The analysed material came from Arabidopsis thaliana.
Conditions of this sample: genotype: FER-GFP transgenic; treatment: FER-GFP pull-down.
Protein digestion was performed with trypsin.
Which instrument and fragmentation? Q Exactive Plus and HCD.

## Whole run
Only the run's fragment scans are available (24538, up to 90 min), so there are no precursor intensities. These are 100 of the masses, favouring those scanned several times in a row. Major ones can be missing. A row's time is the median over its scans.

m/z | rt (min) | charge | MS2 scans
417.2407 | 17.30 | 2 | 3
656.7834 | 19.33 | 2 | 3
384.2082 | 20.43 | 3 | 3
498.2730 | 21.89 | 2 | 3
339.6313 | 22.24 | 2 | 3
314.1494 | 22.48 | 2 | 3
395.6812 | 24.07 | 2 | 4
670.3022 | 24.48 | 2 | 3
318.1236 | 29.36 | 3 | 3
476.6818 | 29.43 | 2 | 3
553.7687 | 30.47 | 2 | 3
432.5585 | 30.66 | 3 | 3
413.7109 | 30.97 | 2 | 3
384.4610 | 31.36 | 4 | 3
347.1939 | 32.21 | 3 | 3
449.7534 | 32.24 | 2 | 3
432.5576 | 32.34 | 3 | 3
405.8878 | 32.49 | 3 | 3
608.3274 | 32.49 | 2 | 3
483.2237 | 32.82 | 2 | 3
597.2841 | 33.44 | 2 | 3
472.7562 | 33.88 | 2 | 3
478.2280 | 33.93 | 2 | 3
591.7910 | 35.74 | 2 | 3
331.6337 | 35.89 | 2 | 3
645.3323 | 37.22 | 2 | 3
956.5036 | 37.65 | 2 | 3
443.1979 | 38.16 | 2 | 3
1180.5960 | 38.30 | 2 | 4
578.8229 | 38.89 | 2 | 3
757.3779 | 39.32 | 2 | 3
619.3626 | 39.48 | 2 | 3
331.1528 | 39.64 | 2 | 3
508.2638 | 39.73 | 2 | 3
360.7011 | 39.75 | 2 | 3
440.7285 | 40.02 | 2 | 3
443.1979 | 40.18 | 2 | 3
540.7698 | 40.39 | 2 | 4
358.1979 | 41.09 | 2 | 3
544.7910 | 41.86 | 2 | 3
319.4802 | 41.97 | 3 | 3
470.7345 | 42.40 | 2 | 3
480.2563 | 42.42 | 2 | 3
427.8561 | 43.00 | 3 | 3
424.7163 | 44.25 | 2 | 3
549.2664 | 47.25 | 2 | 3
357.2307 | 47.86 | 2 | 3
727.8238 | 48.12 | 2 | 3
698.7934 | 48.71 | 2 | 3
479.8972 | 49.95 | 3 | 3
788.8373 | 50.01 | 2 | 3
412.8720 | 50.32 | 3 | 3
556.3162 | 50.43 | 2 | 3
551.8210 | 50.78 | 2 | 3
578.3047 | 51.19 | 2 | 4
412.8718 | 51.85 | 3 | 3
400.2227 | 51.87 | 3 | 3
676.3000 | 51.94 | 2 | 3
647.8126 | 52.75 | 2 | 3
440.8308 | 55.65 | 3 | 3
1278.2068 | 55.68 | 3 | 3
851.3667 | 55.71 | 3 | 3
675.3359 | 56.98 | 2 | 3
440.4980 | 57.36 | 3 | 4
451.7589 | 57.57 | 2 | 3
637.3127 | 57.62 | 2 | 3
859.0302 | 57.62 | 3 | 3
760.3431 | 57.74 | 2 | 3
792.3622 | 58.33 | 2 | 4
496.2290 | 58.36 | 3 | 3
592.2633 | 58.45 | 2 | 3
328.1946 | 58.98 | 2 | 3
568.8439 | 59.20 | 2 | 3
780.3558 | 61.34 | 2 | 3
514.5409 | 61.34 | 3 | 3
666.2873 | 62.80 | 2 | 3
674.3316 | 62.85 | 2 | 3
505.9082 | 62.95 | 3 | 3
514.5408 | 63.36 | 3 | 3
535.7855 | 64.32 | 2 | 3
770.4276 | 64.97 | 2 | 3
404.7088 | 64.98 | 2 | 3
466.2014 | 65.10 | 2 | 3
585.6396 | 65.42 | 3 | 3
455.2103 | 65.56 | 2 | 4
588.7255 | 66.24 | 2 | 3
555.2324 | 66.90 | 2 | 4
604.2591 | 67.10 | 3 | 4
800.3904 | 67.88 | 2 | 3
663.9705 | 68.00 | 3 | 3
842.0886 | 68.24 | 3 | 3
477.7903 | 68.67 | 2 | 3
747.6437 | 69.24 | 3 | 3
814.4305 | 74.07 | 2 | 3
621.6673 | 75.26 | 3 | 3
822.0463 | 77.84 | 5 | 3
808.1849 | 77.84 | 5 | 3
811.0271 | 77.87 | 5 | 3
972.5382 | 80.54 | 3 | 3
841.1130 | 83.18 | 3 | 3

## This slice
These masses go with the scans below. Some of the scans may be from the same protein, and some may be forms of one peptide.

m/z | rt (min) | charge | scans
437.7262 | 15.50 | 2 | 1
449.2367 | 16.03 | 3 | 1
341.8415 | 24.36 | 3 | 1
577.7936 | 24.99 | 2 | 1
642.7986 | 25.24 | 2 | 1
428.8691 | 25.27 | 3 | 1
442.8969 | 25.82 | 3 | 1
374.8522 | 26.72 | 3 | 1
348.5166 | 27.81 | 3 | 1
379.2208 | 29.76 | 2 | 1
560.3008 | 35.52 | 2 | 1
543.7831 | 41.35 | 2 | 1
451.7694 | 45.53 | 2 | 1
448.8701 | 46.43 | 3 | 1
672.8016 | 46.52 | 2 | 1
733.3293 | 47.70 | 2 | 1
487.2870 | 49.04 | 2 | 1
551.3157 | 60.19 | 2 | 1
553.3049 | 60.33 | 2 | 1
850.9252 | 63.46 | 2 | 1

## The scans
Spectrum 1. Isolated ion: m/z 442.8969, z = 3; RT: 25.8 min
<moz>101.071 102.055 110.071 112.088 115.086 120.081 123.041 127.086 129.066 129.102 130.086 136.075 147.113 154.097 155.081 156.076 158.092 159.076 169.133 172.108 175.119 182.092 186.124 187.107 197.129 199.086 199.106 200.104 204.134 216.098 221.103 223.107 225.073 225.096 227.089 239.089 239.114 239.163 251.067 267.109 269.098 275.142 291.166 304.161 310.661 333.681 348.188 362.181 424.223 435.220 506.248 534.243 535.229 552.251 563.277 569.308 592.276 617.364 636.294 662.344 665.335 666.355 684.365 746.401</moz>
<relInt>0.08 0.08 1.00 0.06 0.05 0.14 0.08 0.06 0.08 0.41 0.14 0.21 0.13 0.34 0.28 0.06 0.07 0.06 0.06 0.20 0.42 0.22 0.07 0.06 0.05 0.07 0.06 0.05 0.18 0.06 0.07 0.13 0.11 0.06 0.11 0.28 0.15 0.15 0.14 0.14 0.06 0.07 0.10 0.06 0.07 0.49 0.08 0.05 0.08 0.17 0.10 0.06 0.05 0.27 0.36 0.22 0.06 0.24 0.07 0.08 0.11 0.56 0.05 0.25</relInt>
Sequence: AGHSQALVGASGSGK
Estimated confidence: 99%
Annotated peaks: a2 (101.071), immonium H (110.071), b2 (129.066), y1-H2O (129.102), y1-NH3 (130.086), y1 (147.113), y2-H2O (186.124), y2-NH3 (187.107), y2 (204.134), int(GAS) (216.098), y3 (291.166), y4 (348.188), y5 (435.220), b6-H2O (534.243), b6-NH3 (535.229), b6 (552.251), y7 (563.277), y8 (662.344), b7 (665.335)

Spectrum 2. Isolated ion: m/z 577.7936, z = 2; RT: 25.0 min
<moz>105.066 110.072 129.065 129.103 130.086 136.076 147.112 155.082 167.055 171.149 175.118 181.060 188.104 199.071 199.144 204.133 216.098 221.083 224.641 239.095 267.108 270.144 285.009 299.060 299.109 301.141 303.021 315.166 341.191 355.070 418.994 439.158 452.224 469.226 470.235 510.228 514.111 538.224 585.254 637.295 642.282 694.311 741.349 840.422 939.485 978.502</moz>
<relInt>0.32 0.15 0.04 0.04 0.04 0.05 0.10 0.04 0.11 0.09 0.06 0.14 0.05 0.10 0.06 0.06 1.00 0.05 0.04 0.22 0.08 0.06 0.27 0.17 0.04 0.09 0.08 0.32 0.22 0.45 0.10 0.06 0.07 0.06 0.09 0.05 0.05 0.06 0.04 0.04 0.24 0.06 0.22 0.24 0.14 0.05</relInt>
Sequence: SQVVVGDEHGK
Estimated confidence: 99%
Annotated peaks: immonium H (110.072), y1-H2O (129.103), y1-NH3 (130.086), y1 (147.112), int(VV-CO) (171.149), a2 (188.104), b2-NH3 (199.071), int(VV) (199.144), y2 (204.133), b2 (216.098), int(EH) (267.108), b3 (315.166), y3 (341.191), int(GDEH) (439.158), y4-H2O (452.224), y4 (470.235), y6 (642.282), y7 (741.349), y8 (840.422), y9 (939.485)

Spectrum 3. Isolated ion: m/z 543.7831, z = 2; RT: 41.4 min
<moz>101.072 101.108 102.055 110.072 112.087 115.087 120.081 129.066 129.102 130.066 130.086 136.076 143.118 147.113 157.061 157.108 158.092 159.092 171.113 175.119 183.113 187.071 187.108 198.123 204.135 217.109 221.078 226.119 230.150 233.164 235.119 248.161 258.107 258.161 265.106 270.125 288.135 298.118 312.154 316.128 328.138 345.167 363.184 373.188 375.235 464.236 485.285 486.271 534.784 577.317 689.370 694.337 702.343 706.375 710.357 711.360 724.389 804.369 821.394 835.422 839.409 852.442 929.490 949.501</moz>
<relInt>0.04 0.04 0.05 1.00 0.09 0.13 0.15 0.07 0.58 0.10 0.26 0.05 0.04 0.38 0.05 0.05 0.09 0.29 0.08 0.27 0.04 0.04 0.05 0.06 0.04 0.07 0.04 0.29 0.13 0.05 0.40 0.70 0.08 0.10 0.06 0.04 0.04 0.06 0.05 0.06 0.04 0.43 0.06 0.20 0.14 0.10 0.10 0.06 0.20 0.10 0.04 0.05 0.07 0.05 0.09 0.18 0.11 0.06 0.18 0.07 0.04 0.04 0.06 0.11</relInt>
Sequence: HPQFLTDTK
Estimated confidence: 99%
Annotated peaks: immonium Q (101.072), immonium K (101.108), immonium H (110.072), immonium F (120.081), y1-H2O (129.102), y1-NH3 (130.086), y1 (147.113), int(PQ-CO) (198.123), b2-H2O (217.109), int(PQ) (226.119), y2-H2O (230.150), b2 (235.119), y2 (248.161), b3-H2O (345.167), b3 (363.184), int(PQF) (373.188), y4 (464.236), int(PQFL) (486.271), prec-H2O 2+ (534.784), y5 (577.317), int(PQFLTD) (702.343), b6-H2O (706.375), b6 (724.389), b7-H2O (821.394), y7-NH3 (835.422), b7 (839.409), y7 (852.442), y8 (949.501)

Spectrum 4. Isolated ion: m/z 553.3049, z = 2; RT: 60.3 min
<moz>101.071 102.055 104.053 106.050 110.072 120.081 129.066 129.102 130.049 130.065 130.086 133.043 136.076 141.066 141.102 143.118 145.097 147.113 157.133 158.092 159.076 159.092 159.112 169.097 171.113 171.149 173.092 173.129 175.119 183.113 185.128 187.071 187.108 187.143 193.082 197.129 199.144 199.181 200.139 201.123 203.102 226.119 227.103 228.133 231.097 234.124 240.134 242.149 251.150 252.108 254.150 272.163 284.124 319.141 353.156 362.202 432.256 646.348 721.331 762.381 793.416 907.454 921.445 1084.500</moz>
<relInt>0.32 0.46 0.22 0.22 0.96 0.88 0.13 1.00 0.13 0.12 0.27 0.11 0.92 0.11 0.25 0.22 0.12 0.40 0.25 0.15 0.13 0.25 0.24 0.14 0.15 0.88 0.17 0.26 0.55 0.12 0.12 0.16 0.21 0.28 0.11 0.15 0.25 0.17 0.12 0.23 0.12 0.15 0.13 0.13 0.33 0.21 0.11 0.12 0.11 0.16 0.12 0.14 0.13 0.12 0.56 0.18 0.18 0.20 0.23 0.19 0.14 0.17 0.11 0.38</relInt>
Sequence: VVNFGNLNTK
Estimated confidence: 80%
Annotated peaks: immonium F (120.081), y1-H2O (129.102), y1-NH3 (130.086), y1 (147.113), a2 (171.149), b2 (199.144), int(NFG) (319.141), y3 (362.202), y6 (646.348), y7 (793.416), y8 (907.454)

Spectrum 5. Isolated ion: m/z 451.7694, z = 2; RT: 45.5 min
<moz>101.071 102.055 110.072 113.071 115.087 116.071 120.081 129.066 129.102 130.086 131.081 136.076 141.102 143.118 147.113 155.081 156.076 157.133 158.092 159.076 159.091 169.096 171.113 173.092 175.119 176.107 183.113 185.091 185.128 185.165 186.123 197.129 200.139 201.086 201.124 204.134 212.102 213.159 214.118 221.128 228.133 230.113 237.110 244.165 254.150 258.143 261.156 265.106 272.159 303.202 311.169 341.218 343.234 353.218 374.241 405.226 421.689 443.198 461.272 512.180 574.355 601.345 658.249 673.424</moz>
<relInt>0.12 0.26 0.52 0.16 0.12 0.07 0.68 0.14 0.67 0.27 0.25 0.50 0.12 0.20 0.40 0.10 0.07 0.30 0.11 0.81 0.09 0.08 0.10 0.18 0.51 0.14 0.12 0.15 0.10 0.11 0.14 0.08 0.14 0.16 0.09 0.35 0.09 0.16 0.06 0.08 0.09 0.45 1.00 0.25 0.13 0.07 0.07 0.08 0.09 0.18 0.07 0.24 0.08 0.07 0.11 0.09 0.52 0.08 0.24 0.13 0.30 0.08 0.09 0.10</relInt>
Sequence: TGAVLSAVGK
Estimated confidence: 99%
Annotated peaks: y1-H2O (129.102), y1-NH3 (130.086), a2 (131.081), y1 (147.113), b2 (159.076), y2-H2O (186.123), y2 (204.134), b3-H2O (212.102), int(GAV) (228.133), b3 (230.113), int(LSA-H2O) (254.150), int(SAV) (258.143), int(LSA) (272.159), y3 (303.202), b4-H2O (311.169), int(GAVL) (341.218), y4 (374.241), y5 (461.272), y6 (574.355), y7 (673.424)

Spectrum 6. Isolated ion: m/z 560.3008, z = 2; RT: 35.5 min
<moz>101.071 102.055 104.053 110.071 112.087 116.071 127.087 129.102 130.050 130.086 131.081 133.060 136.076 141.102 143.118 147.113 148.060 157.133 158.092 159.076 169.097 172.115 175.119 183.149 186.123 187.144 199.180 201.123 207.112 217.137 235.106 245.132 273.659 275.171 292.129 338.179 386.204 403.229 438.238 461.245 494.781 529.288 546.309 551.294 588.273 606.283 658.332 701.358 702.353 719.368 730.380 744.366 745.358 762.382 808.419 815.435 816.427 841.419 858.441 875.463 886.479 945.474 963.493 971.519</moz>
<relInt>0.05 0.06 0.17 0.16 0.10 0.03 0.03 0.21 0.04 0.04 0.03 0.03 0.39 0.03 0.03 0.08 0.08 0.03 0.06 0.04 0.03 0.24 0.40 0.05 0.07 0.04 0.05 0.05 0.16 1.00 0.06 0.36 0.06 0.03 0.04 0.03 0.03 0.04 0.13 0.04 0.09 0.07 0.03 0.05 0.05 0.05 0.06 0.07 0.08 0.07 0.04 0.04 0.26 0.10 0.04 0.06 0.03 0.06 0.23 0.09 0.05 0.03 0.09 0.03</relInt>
Sequence: MIISETNRR
Estimated confidence: 99%
Annotated peaks: immonium E (102.055), immonium M (104.053), immonium R-NH3 (112.087), y1-NH3 (158.092), y1 (175.119), int(IS) (201.123), a2 (217.137), b2 (245.132), y4 2+ (273.659), y5 2+ (338.179), y7 2+ (438.238), y8 2+ (494.781), y4-NH3 (529.288), y4 (546.309), prec-H2O 2+ (551.294), y5-NH3 (658.332), y6-H2O (744.366), y6-NH3 (745.358), y6 (762.382), y7-NH3 (858.441), y7 (875.463), b8 (945.474), y8-NH3 (971.519)

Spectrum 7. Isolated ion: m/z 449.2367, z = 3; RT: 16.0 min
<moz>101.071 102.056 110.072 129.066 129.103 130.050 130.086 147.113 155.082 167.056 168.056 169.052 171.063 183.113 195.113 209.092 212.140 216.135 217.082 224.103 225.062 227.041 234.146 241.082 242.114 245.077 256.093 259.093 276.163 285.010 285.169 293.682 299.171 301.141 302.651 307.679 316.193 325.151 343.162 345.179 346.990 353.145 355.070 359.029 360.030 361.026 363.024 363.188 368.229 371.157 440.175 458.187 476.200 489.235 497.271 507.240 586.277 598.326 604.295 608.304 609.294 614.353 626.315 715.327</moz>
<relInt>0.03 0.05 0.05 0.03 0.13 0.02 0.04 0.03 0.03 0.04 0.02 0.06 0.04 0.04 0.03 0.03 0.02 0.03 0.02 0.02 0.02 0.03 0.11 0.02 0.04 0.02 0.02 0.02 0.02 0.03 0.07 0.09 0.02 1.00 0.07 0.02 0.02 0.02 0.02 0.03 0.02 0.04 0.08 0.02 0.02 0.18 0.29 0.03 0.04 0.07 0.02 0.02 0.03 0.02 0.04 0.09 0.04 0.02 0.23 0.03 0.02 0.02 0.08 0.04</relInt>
Sequence: KKEEVQPGSESK
Estimated confidence: 99%
Annotated peaks: immonium Q (101.071), immonium E (102.056), b2 2+ (129.103), y1-NH3 (130.086), y1 (147.113), y2-H2O (216.135), int(PGS-H2O) (224.103), y2 (234.146), int(PGS) (242.114), b5-NH3 2+ (299.171), y6 2+ (302.651), b5 2+ (307.679), y3-H2O (345.179), y3 (363.188), b3-H2O (368.229), int(PGSE) (371.157), int(PGSES) (458.187), y5-H2O (489.235), b4-H2O (497.271), y5 (507.240), y6-H2O (586.277), y6 (604.295), b5 (614.353), y7-NH3 (715.327)

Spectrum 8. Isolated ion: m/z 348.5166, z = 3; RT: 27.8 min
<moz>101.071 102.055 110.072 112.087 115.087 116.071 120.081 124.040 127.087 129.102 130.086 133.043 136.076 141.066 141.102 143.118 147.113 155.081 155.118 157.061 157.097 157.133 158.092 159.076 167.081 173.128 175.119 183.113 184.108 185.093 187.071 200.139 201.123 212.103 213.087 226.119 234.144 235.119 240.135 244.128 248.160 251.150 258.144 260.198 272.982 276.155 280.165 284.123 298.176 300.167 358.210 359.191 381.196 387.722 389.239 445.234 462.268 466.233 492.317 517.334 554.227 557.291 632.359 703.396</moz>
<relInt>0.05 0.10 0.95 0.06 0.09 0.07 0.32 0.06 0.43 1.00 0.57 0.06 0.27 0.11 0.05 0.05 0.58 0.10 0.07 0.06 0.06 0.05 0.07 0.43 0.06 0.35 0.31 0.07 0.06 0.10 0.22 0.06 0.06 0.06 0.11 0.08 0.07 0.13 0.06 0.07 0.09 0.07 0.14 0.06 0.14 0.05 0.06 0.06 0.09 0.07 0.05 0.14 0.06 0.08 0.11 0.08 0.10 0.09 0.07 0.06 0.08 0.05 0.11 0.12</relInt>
Sequence: GPDAADKLEK
Estimated confidence: 99%
Annotated peaks: immonium E (102.055), a2 (127.087), y1-H2O (129.102), y1-NH3 (130.086), y1 (147.113), b2 (155.081), y2-H2O (258.144), y2 (276.155), int(PDA) (284.123), y7 2+ (387.722), y3 (389.239), y8 2+ (445.234), y4 (517.334), y5 (632.359), y6 (703.396)

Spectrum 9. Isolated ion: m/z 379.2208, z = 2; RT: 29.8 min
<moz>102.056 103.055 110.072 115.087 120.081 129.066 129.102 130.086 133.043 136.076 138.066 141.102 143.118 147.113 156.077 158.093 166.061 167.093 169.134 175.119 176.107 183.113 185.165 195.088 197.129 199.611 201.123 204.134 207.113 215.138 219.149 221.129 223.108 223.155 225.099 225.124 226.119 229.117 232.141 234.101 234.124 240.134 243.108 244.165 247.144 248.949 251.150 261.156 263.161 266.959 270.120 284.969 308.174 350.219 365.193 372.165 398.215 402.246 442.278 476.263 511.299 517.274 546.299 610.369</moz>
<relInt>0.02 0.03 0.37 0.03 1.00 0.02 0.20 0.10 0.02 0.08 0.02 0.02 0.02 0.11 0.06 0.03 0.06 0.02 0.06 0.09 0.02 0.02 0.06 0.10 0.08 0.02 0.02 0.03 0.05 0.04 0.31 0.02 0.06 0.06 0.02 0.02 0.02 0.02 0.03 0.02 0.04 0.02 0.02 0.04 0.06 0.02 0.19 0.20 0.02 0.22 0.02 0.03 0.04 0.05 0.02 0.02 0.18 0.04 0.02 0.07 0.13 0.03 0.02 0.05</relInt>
Sequence: FVLHGGK
Estimated confidence: 99%
Annotated peaks: immonium H (110.072), immonium F (120.081), y1-H2O (129.102), y1-NH3 (130.086), y1 (147.113), int(HG-CO) (167.093), int(HG) (195.088), y4 2+ (199.611), y2 (204.134), a2 (219.149), int(LH-CO) (223.155), b2 (247.144), int(LH) (251.150), y3 (261.156), int(LHG) (308.174), int(VLH) (350.219), int(LHGG) (365.193), y4 (398.215), y5 (511.299), y6 (610.369)

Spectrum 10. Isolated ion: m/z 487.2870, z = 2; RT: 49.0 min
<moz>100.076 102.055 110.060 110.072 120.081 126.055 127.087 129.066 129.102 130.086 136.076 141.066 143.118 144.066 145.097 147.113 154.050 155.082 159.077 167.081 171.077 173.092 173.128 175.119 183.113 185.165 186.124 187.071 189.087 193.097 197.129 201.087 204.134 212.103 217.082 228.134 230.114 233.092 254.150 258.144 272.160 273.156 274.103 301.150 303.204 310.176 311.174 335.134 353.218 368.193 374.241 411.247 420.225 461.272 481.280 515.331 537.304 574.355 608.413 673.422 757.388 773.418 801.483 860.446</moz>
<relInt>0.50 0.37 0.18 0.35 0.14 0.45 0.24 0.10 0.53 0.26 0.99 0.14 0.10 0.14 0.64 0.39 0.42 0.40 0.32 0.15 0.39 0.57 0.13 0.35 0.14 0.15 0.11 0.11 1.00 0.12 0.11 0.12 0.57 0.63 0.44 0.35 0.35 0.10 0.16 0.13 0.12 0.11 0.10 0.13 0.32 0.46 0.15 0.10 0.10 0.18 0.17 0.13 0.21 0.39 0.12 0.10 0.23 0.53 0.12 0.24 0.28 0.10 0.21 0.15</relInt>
Against scan 5, this peptide measures about 71.04 Da heavier. Shared peaks include scan 5's y1, y2, y3, y4, y5, y6 and y7. Moved by the same mass: scan 5's b2 to 230.114 (b3 here), b3 to 301.150 (b4 here).
Sequence: ATGAVLSAVGK
Estimated confidence: 99%
Annotated peaks: y1-H2O (129.102), y1-NH3 (130.086), a2 (145.097), y1 (147.113), b2-H2O (155.082), b2 (173.092), y2-H2O (186.124), y2 (204.134), b3-H2O (212.103), int(GAV) (228.134), b3 (230.114), int(LSA-H2O) (254.150), int(SAV) (258.144), int(LSA) (272.160), a4 (273.156), b4 (301.150), y3 (303.204), y4 (374.241), y5 (461.272), y6 (574.355), y7 (673.422), y9 (801.483)

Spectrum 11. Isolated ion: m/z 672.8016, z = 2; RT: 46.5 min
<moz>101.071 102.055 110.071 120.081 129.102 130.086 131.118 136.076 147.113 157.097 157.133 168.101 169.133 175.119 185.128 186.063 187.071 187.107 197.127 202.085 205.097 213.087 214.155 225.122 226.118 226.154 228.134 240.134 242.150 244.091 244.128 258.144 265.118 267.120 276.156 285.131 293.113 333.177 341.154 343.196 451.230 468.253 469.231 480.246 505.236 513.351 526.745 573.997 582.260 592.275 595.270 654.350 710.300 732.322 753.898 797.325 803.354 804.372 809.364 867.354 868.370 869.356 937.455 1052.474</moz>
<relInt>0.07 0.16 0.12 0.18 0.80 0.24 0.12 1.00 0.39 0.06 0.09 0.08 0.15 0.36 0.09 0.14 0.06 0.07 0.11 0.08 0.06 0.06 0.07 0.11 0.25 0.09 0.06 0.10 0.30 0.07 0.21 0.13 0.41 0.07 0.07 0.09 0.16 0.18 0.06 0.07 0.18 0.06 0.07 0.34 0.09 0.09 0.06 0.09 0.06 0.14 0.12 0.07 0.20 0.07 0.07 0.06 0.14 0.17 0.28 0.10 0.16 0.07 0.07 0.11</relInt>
Sequence: YEDKVDDFGEK
Estimated confidence: 99%
Annotated peaks: immonium E (102.055), immonium F (120.081), y1-H2O (129.102), y1-NH3 (130.086), immonium Y (136.076), y1 (147.113), int(GE) (187.071), int(FG) (205.097), int(DK) (244.128), y2-H2O (258.144), a2 (265.118), y2 (276.156), b2 (293.113), y3 (333.177), int(DKV) (343.196), y8 2+ (469.231), y4 (480.246), y9 2+ (526.745), y10-H2O 2+ (582.260), y5 (595.270), y6 (710.300), b6-H2O (732.322), y7 (809.364), y8 (937.455), y9 (1052.474)

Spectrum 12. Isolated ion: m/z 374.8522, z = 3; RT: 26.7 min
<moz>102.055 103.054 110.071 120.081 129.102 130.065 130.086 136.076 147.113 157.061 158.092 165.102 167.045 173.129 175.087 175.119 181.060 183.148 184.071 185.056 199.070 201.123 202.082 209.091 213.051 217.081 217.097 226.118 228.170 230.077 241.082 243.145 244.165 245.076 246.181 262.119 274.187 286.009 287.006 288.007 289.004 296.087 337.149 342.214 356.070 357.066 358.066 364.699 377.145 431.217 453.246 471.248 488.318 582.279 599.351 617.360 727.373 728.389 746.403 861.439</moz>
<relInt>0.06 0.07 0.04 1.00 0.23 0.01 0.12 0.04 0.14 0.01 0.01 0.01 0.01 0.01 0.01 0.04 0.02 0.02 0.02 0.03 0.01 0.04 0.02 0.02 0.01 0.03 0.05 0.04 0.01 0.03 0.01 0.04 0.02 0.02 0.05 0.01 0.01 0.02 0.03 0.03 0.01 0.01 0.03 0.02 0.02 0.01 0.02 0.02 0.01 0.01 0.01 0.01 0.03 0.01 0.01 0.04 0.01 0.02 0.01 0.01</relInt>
Sequence: FNDEENKVK
Estimated confidence: 99%
Annotated peaks: immonium E (102.055), immonium F (120.081), y1-H2O (129.102), y1-NH3 (130.086), y1 (147.113), int(ND-CO) (202.082), int(DE-CO) (217.081), y2-H2O (228.170), int(ND) (230.077), int(NK) (243.145), int(DE) (245.076), y2 (246.181), b2 (262.119), int(NKV) (342.214), y6-H2O 2+ (364.699), b3 (377.145), y7 2+ (431.217), y4 (488.318), y5-H2O (599.351), y5 (617.360), y6-H2O (728.389), y6 (746.403)

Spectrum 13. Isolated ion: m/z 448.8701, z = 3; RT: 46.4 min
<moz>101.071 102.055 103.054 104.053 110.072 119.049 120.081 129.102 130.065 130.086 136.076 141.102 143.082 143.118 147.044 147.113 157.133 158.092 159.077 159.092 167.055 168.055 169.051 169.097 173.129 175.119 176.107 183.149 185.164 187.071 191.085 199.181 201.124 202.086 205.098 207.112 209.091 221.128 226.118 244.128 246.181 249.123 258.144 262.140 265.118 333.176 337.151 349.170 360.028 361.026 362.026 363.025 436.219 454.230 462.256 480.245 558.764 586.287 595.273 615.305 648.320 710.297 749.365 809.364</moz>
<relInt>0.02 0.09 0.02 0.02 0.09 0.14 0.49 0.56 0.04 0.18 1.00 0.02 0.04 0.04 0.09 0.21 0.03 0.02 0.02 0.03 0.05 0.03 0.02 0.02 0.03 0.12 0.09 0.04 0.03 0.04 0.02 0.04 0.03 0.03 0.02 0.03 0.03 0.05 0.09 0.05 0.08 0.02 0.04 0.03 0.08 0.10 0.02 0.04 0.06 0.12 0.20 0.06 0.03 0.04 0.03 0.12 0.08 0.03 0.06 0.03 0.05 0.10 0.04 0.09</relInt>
The same neutral mass as scan 11, at another charge and at about the same time. The peaks in common include that scan's y1, y3, y4, y5, y6 and y7.
Sequence: YEDKVDDFGEK
Estimated confidence: 99%
Annotated peaks: immonium E (102.055), immonium F (120.081), y1-H2O (129.102), y1-NH3 (130.086), immonium Y (136.076), y1 (147.113), int(GE-CO) (159.077), int(GE) (187.071), int(FG) (205.098), int(DK) (244.128), y2-H2O (258.144), a2 (265.118), y3 (333.176), y4 (480.245), y5 (595.273), y6 (710.297), y7 (809.364)

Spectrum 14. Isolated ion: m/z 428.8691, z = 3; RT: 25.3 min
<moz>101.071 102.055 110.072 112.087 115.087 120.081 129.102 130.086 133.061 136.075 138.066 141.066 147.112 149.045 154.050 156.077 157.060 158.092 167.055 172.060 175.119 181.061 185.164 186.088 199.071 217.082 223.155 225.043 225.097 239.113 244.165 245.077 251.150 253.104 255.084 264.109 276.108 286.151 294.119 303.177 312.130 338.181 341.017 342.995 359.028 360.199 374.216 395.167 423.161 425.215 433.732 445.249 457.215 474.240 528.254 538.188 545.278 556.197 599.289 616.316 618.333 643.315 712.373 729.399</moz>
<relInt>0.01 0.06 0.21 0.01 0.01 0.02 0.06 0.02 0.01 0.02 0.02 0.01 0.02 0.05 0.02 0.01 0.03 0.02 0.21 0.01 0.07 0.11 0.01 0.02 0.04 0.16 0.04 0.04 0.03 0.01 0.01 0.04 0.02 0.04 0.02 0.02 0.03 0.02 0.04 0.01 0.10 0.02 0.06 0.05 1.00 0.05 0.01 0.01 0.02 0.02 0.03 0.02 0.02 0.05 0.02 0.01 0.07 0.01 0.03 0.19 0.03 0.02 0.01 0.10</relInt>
Sequence: DESSHIAANGQR
Estimated confidence: 99%
Annotated peaks: immonium Q (101.071), immonium E (102.055), immonium H (110.072), immonium R-NH3 (112.087), y1-NH3 (158.092), y1 (175.119), a2 (217.082), b2 (245.077), y2-NH3 (286.151), int(SSH-H2O) (294.119), y2 (303.177), int(SSH) (312.130), int(SHI) (338.181), y3 (360.199), y8-NH3 2+ (425.215), y8 2+ (433.732), y4-NH3 (457.215), y4 (474.240), y5-NH3 (528.254), b5-H2O (538.188), y5 (545.278), b5 (556.197), y6-NH3 (599.289), y6 (616.316), y7-NH3 (712.373), y7 (729.399)

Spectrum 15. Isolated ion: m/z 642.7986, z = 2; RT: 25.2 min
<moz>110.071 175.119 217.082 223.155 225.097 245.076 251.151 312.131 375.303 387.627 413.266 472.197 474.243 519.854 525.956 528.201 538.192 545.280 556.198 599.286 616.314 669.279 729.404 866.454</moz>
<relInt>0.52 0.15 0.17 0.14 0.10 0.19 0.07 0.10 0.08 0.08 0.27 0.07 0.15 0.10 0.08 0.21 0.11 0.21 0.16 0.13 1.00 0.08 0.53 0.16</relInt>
Same neutral mass as scan 14, at another charge and at about the same time. The peaks in common include scan 14's b2, b5, y1, y4, y5, y6 and y7.
Sequence: DESSHIAANGQR
Estimated confidence: 99%
Annotated peaks: immonium H (110.071), y1 (175.119), a2 (217.082), int(HI-CO) (223.155), int(SH) (225.097), b2 (245.076), int(HI) (251.151), int(SSH) (312.131), y4 (474.243), a5 (528.201), b5-H2O (538.192), y5 (545.280), b5 (556.198), y6-NH3 (599.286), y6 (616.314), b6 (669.279), y7 (729.404), y8 (866.454)

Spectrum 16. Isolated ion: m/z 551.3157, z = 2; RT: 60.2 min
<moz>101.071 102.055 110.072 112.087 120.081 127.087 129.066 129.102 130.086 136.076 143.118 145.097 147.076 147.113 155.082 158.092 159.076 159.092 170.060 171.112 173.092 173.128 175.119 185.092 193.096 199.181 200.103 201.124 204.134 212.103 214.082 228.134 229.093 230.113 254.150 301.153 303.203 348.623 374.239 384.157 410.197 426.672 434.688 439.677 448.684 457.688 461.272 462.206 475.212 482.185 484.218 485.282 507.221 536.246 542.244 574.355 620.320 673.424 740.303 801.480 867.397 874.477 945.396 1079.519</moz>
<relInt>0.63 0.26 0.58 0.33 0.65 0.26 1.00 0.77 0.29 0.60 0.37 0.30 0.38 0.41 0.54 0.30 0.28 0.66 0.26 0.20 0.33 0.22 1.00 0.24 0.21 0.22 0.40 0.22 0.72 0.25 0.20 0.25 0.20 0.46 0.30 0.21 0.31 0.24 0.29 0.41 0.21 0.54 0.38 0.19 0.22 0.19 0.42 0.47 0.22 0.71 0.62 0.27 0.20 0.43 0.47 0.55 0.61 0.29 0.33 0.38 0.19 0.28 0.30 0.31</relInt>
Relative to scan 10, this peptide measures about 128.06 Da heavier. Recurring here: scan 10's y1, y2, y3, y4, y5, y6, y7 and y9. Shifted by that mass: scan 10's b2 to 301.153 (b4 here).
Sequence: GAATGAVLSAVGK
Estimated confidence: 99%
Annotated peaks: a2 (101.071), b2 (129.066), y1-H2O (129.102), y1-NH3 (130.086), y1 (147.113), b3 (200.103), y2 (204.134), int(ATG-H2O) (212.103), int(GAV) (228.134), int(ATG) (230.113), b4 (301.153), y3 (303.203), y4 (374.239), y5 (461.272), y6 (574.355), y7 (673.424), y9 (801.480)

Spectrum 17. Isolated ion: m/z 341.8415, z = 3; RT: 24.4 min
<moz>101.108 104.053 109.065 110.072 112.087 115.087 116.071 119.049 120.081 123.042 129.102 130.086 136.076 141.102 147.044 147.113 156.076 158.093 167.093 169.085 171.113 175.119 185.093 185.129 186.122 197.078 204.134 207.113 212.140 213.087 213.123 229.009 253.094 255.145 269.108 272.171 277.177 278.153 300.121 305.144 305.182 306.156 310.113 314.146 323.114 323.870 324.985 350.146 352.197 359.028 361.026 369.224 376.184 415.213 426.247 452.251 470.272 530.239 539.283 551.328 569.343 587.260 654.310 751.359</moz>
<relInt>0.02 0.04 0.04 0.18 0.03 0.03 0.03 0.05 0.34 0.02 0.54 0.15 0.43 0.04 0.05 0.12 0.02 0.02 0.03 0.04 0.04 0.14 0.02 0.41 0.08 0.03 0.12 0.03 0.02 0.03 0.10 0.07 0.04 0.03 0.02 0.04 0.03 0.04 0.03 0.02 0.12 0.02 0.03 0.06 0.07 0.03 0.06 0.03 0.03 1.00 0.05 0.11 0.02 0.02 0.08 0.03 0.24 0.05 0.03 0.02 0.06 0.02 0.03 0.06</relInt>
Sequence: SGKPDSFTGK
Estimated confidence: 99%
Annotated peaks: immonium K (101.108), immonium F (120.081), y1-H2O (129.102), y1-NH3 (130.086), y1 (147.113), y2-H2O (186.122), y2 (204.134), b3-H2O (255.145), y3 (305.182), b4-H2O (352.197), y7 2+ (376.184), y4 (452.251), y5 (539.283), y6 (654.310), y7 (751.359)

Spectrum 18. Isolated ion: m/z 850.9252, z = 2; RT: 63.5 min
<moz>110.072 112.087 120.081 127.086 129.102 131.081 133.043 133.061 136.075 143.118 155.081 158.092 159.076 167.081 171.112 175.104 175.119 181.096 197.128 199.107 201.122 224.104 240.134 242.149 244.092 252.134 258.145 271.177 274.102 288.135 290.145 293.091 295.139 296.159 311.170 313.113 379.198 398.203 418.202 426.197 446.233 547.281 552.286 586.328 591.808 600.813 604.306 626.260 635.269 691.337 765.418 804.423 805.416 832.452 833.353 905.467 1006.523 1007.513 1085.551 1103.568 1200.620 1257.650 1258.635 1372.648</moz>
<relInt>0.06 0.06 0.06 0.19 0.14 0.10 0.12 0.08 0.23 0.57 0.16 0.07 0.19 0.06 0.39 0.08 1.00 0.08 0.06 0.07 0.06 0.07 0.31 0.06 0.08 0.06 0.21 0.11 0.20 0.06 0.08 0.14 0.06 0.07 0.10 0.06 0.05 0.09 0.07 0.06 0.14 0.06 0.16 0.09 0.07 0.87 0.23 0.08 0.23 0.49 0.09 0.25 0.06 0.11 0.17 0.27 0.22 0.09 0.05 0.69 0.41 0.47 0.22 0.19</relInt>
Sequence: GISADGPPTTLSGTGVDR
Estimated confidence: 99%
Annotated peaks: immonium R-NH3 (112.087), int(GP-CO) (127.086), int(SA-CO) (131.081), a2 (143.118), int(GP) (155.081), y1-NH3 (158.092), int(SA) (159.076), b2 (171.112), y1 (175.119), int(PT-H2O) (181.096), int(PT) (199.107), int(IS) (201.122), b3-H2O (240.134), int(ADG) (244.092), int(GPP) (252.134), b3 (258.145), int(SAD) (274.102), y2 (290.145), int(PPT) (296.159), b4-H2O (311.170), b5-H2O (426.197), y4 (446.233), y5 (547.281), y11 2+ (552.286), y12-H2O 2+ (591.808), y12 2+ (600.813), y6 (604.306), y7 (691.337), y8 (804.423), y9 (905.467), y10 (1006.523), y11-H2O (1085.551), y11 (1103.568), y12 (1200.620), y13 (1257.650)

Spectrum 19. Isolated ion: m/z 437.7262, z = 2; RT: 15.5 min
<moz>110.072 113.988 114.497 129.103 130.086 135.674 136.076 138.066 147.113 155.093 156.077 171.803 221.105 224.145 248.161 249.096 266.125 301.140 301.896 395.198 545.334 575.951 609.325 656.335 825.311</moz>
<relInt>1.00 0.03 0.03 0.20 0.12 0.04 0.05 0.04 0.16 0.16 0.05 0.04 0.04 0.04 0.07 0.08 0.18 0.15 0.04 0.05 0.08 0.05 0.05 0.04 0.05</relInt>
Sequence: HQLTM(ox)TK
Estimated confidence: 98%
Annotated peaks: immonium H (110.072), y1-H2O (129.103), y1-NH3 (130.086), y1 (147.113), y2 (248.161), b2-NH3 (249.096), b2 (266.125), y3 (395.198), y5-CH4SO (545.334), y5 (609.325)

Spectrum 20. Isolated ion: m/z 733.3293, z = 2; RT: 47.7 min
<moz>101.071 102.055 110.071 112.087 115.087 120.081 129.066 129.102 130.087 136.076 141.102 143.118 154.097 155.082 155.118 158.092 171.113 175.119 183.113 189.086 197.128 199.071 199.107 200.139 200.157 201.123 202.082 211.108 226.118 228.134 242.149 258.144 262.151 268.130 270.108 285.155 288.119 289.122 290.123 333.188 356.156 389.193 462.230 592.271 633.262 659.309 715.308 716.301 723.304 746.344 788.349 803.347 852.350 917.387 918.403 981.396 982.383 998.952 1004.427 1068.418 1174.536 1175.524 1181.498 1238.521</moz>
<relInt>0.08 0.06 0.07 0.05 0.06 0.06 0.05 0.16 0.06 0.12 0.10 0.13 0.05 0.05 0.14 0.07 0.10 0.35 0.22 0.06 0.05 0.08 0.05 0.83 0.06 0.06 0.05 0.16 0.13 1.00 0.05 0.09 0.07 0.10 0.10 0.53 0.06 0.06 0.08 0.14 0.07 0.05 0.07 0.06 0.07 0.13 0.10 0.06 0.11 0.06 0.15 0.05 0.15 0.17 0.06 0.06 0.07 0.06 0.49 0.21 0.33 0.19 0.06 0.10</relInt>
Sequence: NLGLSEENM(ox)EASR
Estimated confidence: 90%
Annotated peaks: immonium E (102.055), immonium R-NH3 (112.087), int(LG-CO) (143.118), y1-NH3 (158.092), int(LG) (171.113), y1 (175.119), int(LS-H2O) (183.113), a2 (200.139), int(LS) (201.123), b2-NH3 (211.108), b2 (228.134), int(GLS) (258.144), y2 (262.151), b3-NH3 (268.130), int(EAS-H2O) (270.108), b3 (285.155), int(EAS) (288.119), y3 (333.188), y4 (462.230), y6-CH4SO (659.309), y6 (723.304), y7-CH4SO (788.349), y7 (852.350), y8 (981.396), b9 (1004.427), y9 (1068.418), y11-CH4SO (1174.536), y10 (1181.498), y11 (1238.521)

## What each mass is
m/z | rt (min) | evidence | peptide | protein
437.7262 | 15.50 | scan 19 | HQLTM(ox)TK | TOC75-3
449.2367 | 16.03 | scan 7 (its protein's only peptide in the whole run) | KKEEVQPGSESK | TIM17-2 (rests on one peptide)
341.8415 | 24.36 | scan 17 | SGKPDSFTGK | PSBO1
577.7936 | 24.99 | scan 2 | SQVVVGDEHGK | NSP1 (or a close relative)
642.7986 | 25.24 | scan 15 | DESSHIAANGQR | TOC75-3
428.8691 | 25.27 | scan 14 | DESSHIAANGQR | TOC75-3
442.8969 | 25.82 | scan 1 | AGHSQALVGASGSGK | ABCB19
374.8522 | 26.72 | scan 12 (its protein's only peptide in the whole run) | FNDEENKVK | EIF3G1 (rests on one peptide)
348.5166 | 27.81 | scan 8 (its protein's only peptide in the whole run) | GPDAADKLEK | GET3B (rests on one peptide)
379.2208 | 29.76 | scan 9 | FVLHGGK | NSP1 (or a close relative)
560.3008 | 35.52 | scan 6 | MIISETNRR | RPS10B
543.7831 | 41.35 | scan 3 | HPQFLTDTK | At5g53140
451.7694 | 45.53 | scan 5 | TGAVLSAVGK | OEP161
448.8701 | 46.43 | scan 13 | YEDKVDDFGEK | RTNLB3
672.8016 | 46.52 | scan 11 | YEDKVDDFGEK | RTNLB3
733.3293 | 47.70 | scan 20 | NLGLSEENM(ox)EASR | FDH
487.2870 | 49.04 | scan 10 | ATGAVLSAVGK | OEP161
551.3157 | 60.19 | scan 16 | GAATGAVLSAVGK | OEP161
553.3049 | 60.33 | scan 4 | VVNFGNLNTK (uncertain) | TOC75-3, if the peptide is right
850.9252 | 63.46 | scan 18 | GISADGPPTTLSGTGVDR | TOC75-3

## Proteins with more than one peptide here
- Scans 2 and 9: 2 peptides of Thiohydroximate-O-sulfate sulfur/sulfate-lyase (nitrile-forming) NSP1 (NSP1, Q9SDM9). These scans cover residues 47-57 and 116-122 of its 470 residues. Each could also come from a close relative.
- Scans 5, 10 and 16: 3 peptides of Outer envelope pore protein 16-1, chloroplastic (OEP161, Q9ZV24). These scans cover residues 107-119 of its 148 residues.
- Scans 14, 15, 18 and 19: 3 peptides of Protein TOC75-3, chloroplastic (TOC75-3, Q9STE8). These scans cover residues 592-603, 609-626 and 671-677 of its 818 residues. Scan 4 may belong here too.